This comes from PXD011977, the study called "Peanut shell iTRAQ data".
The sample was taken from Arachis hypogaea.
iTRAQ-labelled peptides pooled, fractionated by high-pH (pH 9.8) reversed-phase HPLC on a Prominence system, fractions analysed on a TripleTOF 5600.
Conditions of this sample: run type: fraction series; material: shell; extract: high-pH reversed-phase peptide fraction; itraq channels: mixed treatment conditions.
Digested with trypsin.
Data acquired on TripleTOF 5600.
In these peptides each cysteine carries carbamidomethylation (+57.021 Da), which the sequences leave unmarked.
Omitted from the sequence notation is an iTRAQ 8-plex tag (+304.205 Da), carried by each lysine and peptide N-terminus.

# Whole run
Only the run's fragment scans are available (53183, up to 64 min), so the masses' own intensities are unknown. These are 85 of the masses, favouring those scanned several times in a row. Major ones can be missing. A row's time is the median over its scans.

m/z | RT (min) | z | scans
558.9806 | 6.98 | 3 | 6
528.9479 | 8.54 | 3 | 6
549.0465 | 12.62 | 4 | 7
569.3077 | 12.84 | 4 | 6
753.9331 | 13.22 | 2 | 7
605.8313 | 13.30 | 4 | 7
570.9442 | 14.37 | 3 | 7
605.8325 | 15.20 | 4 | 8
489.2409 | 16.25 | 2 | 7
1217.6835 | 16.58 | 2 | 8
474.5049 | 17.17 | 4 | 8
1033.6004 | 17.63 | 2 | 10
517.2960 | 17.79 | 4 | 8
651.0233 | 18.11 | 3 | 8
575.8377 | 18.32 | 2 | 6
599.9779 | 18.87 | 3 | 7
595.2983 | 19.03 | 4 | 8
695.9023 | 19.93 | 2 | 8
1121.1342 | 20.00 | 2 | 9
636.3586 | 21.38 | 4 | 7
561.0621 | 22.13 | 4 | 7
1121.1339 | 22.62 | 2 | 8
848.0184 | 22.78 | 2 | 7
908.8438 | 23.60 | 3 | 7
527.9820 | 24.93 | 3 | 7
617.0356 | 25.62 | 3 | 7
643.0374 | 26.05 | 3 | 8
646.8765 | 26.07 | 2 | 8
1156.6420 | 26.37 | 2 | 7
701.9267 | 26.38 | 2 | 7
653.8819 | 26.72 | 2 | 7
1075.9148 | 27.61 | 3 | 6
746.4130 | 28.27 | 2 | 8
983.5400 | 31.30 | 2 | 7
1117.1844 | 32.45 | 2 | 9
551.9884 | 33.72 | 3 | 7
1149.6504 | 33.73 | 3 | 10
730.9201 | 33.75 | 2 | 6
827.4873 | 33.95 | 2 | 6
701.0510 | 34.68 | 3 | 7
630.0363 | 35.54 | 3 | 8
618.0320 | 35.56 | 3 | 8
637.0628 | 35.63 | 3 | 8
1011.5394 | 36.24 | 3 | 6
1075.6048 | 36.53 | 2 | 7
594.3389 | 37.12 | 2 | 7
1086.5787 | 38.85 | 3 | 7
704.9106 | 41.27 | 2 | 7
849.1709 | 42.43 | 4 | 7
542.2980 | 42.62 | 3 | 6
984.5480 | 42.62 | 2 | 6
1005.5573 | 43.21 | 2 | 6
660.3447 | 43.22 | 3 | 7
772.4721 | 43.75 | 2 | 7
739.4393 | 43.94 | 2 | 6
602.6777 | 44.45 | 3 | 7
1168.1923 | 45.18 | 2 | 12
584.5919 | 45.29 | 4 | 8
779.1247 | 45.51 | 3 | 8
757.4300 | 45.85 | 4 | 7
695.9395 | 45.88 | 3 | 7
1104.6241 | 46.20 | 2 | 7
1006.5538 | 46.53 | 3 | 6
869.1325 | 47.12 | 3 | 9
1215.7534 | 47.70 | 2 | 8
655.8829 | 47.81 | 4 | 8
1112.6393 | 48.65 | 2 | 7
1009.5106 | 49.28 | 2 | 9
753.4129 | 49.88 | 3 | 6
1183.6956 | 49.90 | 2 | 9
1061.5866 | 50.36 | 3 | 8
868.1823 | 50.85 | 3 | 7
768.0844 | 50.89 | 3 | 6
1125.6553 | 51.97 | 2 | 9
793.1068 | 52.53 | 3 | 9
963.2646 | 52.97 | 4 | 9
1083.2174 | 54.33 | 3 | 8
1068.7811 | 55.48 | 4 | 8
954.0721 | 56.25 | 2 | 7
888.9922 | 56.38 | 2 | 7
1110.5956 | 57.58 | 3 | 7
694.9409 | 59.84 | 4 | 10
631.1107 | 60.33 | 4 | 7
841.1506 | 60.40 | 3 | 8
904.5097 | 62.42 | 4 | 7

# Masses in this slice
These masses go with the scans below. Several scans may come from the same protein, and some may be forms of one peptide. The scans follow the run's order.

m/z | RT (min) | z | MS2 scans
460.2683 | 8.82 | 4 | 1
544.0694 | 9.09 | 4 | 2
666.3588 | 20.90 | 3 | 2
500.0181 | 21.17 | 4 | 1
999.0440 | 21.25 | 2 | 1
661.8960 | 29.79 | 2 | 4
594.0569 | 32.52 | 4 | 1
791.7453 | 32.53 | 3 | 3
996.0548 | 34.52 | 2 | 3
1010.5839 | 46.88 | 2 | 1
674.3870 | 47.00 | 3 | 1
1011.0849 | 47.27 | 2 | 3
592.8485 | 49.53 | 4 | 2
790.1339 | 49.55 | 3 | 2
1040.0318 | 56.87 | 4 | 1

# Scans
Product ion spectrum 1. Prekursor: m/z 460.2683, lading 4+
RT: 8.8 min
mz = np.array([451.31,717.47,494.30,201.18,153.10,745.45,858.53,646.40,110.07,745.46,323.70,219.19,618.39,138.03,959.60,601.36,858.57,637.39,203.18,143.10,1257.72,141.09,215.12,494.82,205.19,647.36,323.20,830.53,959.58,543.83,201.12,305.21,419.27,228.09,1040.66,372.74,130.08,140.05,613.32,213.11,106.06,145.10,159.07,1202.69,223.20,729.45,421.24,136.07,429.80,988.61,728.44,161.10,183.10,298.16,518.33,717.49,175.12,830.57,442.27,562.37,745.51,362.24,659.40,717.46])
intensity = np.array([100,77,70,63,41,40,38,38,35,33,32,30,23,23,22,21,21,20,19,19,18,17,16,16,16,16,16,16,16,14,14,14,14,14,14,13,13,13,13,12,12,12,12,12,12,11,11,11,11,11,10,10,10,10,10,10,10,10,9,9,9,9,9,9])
Putative peptide: RGQVLEVDGEK (99%)
From: Vacuolar proton pump subunit B (Ahy_A09g041904, A0A445BE58)
Explained peaks: 323.70 b3++ | 451.31 y1 | 494.30 b6++ | 518.33 b2 | 543.83 b7++ | 618.39 a3 | 637.39 y3 | 646.40 b3 | 717.47 a4 | 728.44 b4-NH3 | 745.46 b4

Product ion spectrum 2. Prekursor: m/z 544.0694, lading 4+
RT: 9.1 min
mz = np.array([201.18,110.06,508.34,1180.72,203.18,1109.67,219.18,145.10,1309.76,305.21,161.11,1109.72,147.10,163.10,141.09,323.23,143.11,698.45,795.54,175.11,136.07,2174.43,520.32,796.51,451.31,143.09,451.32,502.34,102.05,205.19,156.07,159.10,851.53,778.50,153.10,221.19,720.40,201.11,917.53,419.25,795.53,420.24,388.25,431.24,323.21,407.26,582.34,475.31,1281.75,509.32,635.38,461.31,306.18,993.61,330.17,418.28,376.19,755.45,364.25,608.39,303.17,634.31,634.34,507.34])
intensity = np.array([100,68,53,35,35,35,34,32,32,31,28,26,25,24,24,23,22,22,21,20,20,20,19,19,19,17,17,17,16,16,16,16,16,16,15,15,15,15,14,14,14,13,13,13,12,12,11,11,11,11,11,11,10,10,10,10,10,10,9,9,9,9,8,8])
Putative peptide: KGSLDAEEQVGK (90%)
From: Uncharacterized protein (Ahy_B10g105056, A0A444X716)
Explained peaks: 451.32 y1 | 508.34 y2 | 582.34 b6-NH3++ | 1109.67 b5 | 1180.72 b6 | 1309.76 b7

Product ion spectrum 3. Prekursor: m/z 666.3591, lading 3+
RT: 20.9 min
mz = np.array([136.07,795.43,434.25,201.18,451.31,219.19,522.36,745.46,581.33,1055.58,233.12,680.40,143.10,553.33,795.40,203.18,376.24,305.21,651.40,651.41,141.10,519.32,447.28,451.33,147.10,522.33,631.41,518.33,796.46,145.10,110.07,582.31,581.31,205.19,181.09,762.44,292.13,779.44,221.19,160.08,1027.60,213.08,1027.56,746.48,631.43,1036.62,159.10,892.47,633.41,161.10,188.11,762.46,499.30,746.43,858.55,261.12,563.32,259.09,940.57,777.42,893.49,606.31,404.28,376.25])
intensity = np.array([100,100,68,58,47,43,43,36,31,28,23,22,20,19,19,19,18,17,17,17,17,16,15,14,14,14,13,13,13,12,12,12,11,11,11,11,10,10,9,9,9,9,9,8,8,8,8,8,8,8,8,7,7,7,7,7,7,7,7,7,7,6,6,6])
Putative peptide: EFVDPYYQEAK (99%)
From: Uncharacterized protein (Ahy_B10g105056, A0A444X716)
Explained peaks: 305.21 whole tag | 434.25 b1 | 451.31 y1 | 522.36 y2 | 553.33 a2 | 581.31 b2 | 651.40 y3 | 680.40 b3 | 762.44 y4-NH3 | 777.42 b4-H2O | 779.44 y4 | 795.43 b4 | 892.47 b5

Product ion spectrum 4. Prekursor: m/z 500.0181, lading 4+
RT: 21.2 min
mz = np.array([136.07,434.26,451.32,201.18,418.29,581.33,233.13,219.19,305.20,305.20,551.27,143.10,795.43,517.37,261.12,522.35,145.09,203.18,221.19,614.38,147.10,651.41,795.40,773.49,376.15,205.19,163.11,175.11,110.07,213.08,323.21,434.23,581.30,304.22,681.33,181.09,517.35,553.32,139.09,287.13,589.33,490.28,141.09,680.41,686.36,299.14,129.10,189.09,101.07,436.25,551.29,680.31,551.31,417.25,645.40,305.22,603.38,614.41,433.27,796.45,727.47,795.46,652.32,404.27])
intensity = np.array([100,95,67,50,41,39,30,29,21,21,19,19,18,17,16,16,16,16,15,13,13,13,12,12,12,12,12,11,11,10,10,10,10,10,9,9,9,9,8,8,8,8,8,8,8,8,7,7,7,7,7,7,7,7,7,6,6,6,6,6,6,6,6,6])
Same neutral mass as scan 3, in a different charge state and at about the same time. Recurring here: that scan's b1, b3, b4, y1, y2 and y3.
Putative peptide: EFVDPYYQEAK (99%)
From: Uncharacterized protein (Ahy_B10g105056, A0A444X716)
Explained peaks: 376.15 int DPY | 434.26 b1 | 451.32 y1 | 522.35 y2 | 581.33 b2 | 651.41 y3 | 680.41 b3 | 795.43 b4

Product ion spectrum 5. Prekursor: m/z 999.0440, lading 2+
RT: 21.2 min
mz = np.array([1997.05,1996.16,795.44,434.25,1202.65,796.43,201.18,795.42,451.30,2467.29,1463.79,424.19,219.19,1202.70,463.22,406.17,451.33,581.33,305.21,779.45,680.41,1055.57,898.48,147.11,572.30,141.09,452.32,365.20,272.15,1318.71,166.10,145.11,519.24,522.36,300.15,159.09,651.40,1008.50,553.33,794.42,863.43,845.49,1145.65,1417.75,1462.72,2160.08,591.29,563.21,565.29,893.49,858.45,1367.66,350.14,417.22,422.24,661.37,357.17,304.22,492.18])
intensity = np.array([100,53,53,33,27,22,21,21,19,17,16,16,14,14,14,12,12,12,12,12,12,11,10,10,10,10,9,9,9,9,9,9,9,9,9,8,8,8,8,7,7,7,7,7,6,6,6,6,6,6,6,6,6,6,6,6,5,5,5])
Same neutral mass as scan 3, in a different charge state and at about the same time. Recurring here: scan 3's b1, b2, b4, y2, y3 and y4.
Putative peptide: EFVDPYYQEAK (99%)
From: Uncharacterized protein (Ahy_B10g105056, A0A444X716)
Explained peaks: 434.25 b1 | 522.36 y2 | 553.33 a2 | 581.33 b2 | 651.40 y3 | 779.45 y4 | 795.42 b4 | 1202.65 y7 | 1997.05 precursor

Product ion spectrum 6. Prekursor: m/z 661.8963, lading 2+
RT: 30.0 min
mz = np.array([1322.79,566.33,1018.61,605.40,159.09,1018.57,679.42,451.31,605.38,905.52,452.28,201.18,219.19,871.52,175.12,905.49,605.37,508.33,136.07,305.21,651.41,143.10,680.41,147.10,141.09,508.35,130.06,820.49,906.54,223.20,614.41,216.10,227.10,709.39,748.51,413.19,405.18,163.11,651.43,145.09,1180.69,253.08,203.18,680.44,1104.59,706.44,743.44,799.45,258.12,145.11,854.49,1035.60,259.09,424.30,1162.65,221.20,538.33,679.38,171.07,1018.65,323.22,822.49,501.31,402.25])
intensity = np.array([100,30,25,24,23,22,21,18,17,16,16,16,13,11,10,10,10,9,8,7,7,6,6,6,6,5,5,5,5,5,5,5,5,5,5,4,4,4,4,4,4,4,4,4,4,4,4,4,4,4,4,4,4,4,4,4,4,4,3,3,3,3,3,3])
Putative peptide: FQEIVNIR (90%)
From: Vacuolar proton pump subunit B (Ahy_A09g041904, A0A445BE58)
Explained peaks: 175.12 y1 | 305.21 whole tag | 402.25 y3 | 452.28 b1 | 501.31 y4 | 709.39 b3 | 743.44 y6 | 854.49 y7-NH3 | 871.52 y7 | 1018.57 b6-NH3

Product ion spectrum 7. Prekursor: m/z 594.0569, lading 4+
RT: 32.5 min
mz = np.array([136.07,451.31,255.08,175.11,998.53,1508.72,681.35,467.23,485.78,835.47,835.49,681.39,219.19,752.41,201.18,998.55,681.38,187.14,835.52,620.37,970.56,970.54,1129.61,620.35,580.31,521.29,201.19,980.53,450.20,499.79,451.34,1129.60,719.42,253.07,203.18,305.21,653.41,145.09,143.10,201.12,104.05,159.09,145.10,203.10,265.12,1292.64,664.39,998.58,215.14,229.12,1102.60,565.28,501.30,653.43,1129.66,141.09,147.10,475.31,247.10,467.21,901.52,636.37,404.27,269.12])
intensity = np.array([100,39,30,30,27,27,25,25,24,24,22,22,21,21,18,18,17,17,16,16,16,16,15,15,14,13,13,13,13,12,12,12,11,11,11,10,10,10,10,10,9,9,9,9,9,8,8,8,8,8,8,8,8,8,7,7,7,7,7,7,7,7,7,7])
Putative peptide: RGYPGYMYTDLATIYER (99%)
From: Vacuolar proton pump subunit B (Ahy_A09g041904, A0A445BE58)
Explained peaks: 450.20 y3-NH3 | 467.23 y3 | 501.30 b2-NH3 | 565.28 b7++ | 580.31 y4 | 653.41 a3 | 681.35 y5 | 681.39 b3 | 835.47 b5 | 970.54 a6 | 980.53 b6-H2O | 998.53 b6 | 1129.60 b7 | 1292.64 b8 | 1508.72 b10

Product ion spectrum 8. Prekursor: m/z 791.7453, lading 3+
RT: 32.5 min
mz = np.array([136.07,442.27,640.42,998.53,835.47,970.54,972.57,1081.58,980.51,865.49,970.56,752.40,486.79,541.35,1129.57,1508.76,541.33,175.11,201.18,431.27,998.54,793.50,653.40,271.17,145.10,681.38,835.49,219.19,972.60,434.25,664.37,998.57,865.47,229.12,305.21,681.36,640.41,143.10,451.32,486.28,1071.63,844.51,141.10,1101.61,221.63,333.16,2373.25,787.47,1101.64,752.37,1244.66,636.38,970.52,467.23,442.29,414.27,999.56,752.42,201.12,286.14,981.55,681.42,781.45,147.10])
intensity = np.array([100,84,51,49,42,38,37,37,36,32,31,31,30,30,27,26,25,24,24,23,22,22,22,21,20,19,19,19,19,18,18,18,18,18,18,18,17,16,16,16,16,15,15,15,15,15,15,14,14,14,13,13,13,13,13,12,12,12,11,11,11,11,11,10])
Same neutral mass as scan 7, at another charge and at about the same time. Recurring here: that scan's b5, b6, y3 and y5.
Putative peptide: RGYPGYMYTDLATIYER (99%)
From: Vacuolar proton pump subunit B (Ahy_A09g041904, A0A445BE58)
Explained peaks: 305.21 whole tag | 467.23 y3 | 653.40 a3 | 664.37 b3-NH3 | 681.36 y5 | 752.40 y6 | 835.47 b5 | 865.47 y7 | 970.54 a6 | 980.51 y8 | 998.54 b6 | 1129.57 b7

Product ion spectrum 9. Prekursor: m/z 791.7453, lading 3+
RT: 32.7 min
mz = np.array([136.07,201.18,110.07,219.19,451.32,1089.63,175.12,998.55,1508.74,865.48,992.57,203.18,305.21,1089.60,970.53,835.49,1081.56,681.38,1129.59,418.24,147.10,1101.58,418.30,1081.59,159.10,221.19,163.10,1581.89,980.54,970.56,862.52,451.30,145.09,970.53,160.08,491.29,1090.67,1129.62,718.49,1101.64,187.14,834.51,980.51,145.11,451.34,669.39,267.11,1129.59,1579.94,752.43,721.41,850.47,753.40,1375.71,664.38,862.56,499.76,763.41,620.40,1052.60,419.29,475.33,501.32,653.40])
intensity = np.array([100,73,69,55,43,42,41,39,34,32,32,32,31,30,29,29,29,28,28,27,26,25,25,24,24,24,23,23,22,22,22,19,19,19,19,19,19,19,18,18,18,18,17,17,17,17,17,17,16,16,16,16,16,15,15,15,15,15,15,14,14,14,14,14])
The same precursor as scan 8 and at about the same time. Shared peaks include scan 8's b5, b6, b7, y7 and y8.
Putative peptide: RGYPGYMYTDLATIYER (90%)
From: Vacuolar proton pump subunit B (Ahy_A09g041904, A0A445BE58)
Explained peaks: 175.12 y1 | 418.24 b5++ | 653.40 a3 | 664.38 b3-NH3 | 835.49 b5 | 865.48 y7 | 980.51 y8 | 980.54 b6-H2O | 998.55 b6 | 1081.56 y9 | 1101.58 a7 | 1129.59 b7 | 1508.74 b10

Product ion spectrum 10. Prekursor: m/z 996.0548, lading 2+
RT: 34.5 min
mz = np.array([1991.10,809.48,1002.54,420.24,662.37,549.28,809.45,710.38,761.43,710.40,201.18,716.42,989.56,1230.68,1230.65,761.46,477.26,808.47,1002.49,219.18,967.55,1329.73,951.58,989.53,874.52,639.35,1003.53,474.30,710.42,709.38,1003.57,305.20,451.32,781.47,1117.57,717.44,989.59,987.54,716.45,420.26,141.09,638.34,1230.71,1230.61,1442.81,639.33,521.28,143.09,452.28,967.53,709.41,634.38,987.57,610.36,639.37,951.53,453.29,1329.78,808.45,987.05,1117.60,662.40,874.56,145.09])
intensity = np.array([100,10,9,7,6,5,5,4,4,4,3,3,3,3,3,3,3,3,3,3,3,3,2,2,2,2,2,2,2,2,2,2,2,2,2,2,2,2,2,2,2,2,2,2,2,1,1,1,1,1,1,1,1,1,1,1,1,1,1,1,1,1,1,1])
Putative peptide: DELVLDGNDIELVSR (99%)
From: Large ribosomal subunit protein uL6 alpha-beta domain-containing protein (Ahy_A04g020925, A0A445DIT9)
Explained peaks: 420.24 b1 | 474.30 y4 | 521.28 a2 | 549.28 b2 | 662.37 b3 | 716.42 y6 | 761.43 b4 | 874.52 b5 | 989.56 b6 | 1117.57 y10 | 1230.65 y11

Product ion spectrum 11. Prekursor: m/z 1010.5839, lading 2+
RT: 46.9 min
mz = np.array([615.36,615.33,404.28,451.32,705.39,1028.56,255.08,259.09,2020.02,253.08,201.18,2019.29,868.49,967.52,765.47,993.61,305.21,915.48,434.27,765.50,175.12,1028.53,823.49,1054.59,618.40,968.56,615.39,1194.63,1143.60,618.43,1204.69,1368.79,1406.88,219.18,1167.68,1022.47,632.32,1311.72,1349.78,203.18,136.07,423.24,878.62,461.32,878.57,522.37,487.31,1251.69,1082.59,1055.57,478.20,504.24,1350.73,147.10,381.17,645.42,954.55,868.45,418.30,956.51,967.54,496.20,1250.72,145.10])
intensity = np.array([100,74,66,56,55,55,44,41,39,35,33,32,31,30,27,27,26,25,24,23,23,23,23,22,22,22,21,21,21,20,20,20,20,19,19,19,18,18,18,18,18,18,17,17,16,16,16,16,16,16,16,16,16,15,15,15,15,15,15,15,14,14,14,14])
Putative peptide: VTLFLNLANDPTIER (90%)
From: Vacuolar proton pump subunit B (Ahy_A09g041904, A0A445BE58)
Explained peaks: 175.12 y1 | 305.21 whole tag | 404.28 b1 | 487.31 b2-H2O | 615.33 y5 | 618.40 b3 | 765.47 b4 | 878.57 b5 | 1028.53 y9

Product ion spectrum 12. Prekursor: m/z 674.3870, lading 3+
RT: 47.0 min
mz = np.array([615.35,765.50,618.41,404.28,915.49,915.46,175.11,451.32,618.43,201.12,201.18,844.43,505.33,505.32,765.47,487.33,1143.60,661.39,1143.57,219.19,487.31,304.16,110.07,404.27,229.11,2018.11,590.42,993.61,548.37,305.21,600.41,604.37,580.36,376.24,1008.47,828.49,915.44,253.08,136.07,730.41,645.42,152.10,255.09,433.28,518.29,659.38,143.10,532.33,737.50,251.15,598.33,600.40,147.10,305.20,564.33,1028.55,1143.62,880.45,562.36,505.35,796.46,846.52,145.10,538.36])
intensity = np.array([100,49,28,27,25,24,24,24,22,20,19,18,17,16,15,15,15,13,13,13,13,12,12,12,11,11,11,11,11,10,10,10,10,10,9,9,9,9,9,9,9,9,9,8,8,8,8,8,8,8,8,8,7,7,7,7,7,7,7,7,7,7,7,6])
Compared with scan 11, this peptide measures about 0.99 Da heavier. Shared peaks include that scan's b1, b3, b4 and y9.
Putative peptide: VTLFLN(+0.98)LANDPTIER (98%)
From: Vacuolar proton pump subunit B (Ahy_A09g041904, A0A445BE58)
Explained peaks: 304.16 y2 | 305.21 whole tag | 404.28 b1 | 487.31 b2-H2O | 505.33 b2 | 518.29 y4 | 590.42 a3 | 598.33 y5-NH3 | 600.40 b3-H2O | 615.35 y5 | 618.41 b3 | 765.47 b4 | 844.43 y7 | 915.46 y8 | 993.61 b6 | 1028.55 y9 | 1143.57 y10

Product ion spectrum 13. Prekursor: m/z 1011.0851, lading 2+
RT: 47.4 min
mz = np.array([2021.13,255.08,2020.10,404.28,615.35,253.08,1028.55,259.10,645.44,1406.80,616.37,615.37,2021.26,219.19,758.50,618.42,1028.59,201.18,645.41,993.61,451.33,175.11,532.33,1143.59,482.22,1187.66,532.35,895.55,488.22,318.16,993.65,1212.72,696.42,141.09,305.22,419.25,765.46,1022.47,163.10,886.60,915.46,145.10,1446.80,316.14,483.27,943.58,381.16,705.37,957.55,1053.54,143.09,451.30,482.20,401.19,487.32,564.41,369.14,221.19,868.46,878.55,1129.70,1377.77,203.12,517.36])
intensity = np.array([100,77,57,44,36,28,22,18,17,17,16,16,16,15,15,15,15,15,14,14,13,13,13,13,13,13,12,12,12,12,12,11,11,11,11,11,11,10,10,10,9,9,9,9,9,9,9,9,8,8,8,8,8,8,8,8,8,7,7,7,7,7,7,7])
Same neutral mass as scan 12, at another charge and at about the same time. The peaks in common include scan 12's b1, b3, b6, y5, y8, y9 and y10.
Putative peptide: VTLFLN(+0.98)LANDPTIER (70%)
From: Vacuolar proton pump subunit B (Ahy_A09g041904, A0A445BE58), if the peptide is right
Explained peaks: 305.22 whole tag | 404.28 b1 | 487.32 b2-H2O | 615.35 y5 | 618.42 b3 | 878.55 b5 | 915.46 y8 | 993.61 b6 | 1028.55 y9 | 1143.59 y10 | 1406.80 b10 | 2021.13 precursor

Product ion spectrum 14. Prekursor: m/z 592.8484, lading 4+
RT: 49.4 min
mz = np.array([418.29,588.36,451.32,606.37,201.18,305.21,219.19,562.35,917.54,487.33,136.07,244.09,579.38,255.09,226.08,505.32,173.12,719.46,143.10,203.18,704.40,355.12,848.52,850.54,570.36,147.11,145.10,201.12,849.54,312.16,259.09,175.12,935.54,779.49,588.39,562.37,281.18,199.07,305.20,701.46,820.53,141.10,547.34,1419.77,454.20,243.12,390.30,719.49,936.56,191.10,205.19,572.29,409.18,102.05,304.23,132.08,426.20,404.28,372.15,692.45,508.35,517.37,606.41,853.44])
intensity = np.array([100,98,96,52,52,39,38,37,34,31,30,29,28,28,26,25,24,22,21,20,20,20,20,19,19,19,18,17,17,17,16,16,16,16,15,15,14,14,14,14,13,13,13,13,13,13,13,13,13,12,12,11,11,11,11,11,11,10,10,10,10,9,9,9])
Putative peptide: LSTIESLQNEVASLQK (99%)
From: Uncharacterized protein (Ahy_B10g105056, A0A444X716)
Explained peaks: 201.12 int SL | 372.15 int QNE | 390.30 a1 | 418.29 b1 | 451.32 y1 | 487.33 b2-H2O | 505.32 b2 | 562.35 y2-NH3 | 579.38 y2 | 588.36 b3-H2O | 606.37 b3 | 692.45 y3 | 719.46 b4 | 779.49 y4 | 848.52 b5 | 850.54 y5 | 917.54 b6-H2O | 935.54 b6 | 1419.77 b10

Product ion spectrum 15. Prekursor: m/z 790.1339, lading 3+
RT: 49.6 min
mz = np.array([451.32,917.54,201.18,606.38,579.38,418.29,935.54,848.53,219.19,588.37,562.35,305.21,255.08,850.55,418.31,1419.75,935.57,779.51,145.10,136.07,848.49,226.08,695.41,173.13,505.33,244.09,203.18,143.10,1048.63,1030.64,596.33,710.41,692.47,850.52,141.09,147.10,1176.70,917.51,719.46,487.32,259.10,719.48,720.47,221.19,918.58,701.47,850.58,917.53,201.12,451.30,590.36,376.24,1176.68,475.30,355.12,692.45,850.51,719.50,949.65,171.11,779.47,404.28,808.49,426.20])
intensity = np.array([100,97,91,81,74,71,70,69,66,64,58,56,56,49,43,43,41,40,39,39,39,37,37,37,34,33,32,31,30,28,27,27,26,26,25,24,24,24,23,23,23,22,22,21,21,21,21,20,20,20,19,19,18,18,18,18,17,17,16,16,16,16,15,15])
Same neutral mass as scan 14, at another charge and at about the same time. Shared peaks include that scan's b3, b4, b6, b10, y1, y2, y3 and y5.
Putative peptide: LSTIESLQNEVASLQK (99%)
From: Uncharacterized protein (Ahy_B10g105056, A0A444X716)
Explained peaks: 305.21 whole tag | 418.29 b1 | 451.32 y1 | 475.30 y6++ | 487.32 b2-H2O | 505.33 b2 | 562.35 y2-NH3 | 579.38 y2 | 588.37 b3-H2O | 606.38 b3 | 692.45 y3 | 719.46 b4 | 848.49 b5 | 850.52 y5 | 917.53 b6-H2O | 935.54 b6 | 1048.63 b7 | 1176.68 b8 | 1419.75 b10

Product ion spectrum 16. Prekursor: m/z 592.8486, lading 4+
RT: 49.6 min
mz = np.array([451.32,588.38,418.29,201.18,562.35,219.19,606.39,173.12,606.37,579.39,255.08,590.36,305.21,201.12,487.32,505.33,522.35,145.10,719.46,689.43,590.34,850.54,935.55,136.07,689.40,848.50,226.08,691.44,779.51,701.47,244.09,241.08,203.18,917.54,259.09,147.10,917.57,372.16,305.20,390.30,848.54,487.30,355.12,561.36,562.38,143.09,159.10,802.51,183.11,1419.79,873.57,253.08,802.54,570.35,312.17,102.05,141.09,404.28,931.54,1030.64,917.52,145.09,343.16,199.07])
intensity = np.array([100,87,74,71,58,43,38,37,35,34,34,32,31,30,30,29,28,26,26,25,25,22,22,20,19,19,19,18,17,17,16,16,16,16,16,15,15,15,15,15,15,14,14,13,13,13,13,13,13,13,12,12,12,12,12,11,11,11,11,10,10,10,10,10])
Same precursor as scan 14 and at about the same time. Recurring here: scan 14's b3, b4, b5, b10, y1, y2, y4 and y5.
Putative peptide: LSTIESLQNEVASLQK (99%)
From: Uncharacterized protein (Ahy_B10g105056, A0A444X716)
Explained peaks: 343.16 int NEV | 390.30 a1 | 418.29 b1 | 451.32 y1 | 487.32 b2-H2O | 505.33 b2 | 562.35 y2-NH3 | 579.39 y2 | 588.38 b3-H2O | 606.37 b3 | 719.46 b4 | 779.51 y4 | 848.50 b5 | 850.54 y5 | 917.52 b6-H2O | 1419.79 b10

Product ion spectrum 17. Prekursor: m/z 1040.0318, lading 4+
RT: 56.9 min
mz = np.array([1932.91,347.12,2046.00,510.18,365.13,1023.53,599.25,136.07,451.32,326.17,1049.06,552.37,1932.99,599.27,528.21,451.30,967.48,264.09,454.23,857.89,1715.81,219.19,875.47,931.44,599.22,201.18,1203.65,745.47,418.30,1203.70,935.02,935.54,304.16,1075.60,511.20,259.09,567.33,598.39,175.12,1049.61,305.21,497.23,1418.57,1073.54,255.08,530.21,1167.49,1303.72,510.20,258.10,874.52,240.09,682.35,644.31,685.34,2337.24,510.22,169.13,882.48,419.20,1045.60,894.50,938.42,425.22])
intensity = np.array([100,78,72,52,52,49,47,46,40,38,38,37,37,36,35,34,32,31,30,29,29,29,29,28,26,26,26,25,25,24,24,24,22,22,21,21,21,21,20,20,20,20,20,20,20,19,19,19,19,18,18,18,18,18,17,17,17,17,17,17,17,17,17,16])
Putative peptide: TDNLLEHGGEDDNFAIVFAAMGVNM(+15.99)ETAQFFK selected as M+1 (50%) / TDNLLEHGGEDDNFAIVFAAM(+15.99)GVNMETAQFFK selected as M+1 (30%) / TDNLLEHGGEDDNFAIVFAAMGVN(+0.98)M(+15.99)ETAQFFK (10%)
From: Vacuolar proton pump subunit B (Ahy_A09g041904, A0A445BE58)
Explained peaks, taking the likeliest candidate: 451.32 y1 | 598.39 y2 | 745.47 y3 | 931.44 b14++ | 1045.60 y6 | 1932.91 b15 | 2046.00 b16

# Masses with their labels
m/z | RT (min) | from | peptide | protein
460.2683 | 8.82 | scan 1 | RGQVLEVDGEK | Vacuolar proton pump subunit B (A0A445BE58)
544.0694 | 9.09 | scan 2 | KGSLDAEEQVGK | Uncharacterized protein (A0A444X716)
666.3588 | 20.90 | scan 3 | EFVDPYYQEAK | Uncharacterized protein (A0A444X716)
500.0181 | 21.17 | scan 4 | EFVDPYYQEAK | Uncharacterized protein (A0A444X716)
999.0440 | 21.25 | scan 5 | EFVDPYYQEAK | Uncharacterized protein (A0A444X716)
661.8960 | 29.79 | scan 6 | FQEIVNIR | Vacuolar proton pump subunit B (A0A445BE58)
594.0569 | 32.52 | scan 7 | RGYPGYMYTDLATIYER | Vacuolar proton pump subunit B (A0A445BE58)
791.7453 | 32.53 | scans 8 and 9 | RGYPGYMYTDLATIYER | Vacuolar proton pump subunit B (A0A445BE58)
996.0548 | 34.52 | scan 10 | DELVLDGNDIELVSR | Large ribosomal subunit protein uL6 alpha-beta domain-containing protein (A0A445DIT9)
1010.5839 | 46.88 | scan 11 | VTLFLNLANDPTIER | Vacuolar proton pump subunit B (A0A445BE58)
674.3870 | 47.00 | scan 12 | VTLFLN(+0.98)LANDPTIER | Vacuolar proton pump subunit B (A0A445BE58)
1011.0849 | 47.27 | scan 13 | VTLFLN(+0.98)LANDPTIER (uncertain) | Vacuolar proton pump subunit B (A0A445BE58), if the peptide is right
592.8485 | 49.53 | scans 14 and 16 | LSTIESLQNEVASLQK | Uncharacterized protein (A0A444X716)
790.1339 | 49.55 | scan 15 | LSTIESLQNEVASLQK | Uncharacterized protein (A0A444X716)
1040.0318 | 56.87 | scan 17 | TDNLLEHGGEDDNFAIVFAAMGVNM(+15.99)ETAQFFK selected as M+1 (modification uncertain) | Vacuolar proton pump subunit B (A0A445BE58)

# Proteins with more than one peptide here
- Scans 1, 6, 7, 8, 9, 11, 12 and 17: 5 peptides of Vacuolar proton pump subunit B (Ahy_A09g041904, A0A445BE58). These scans cover residues 41-48, 56-66, 192-223, 235-249 and 315-331 of its 557 residues. Scan 13 may belong here too.
- Scans 2, 3, 4, 5, 14, 15 and 16: 3 peptides of Uncharacterized protein (Ahy_B10g105056, A0A444X716). These scans cover residues 91-118 and 317-327 of its 453 residues.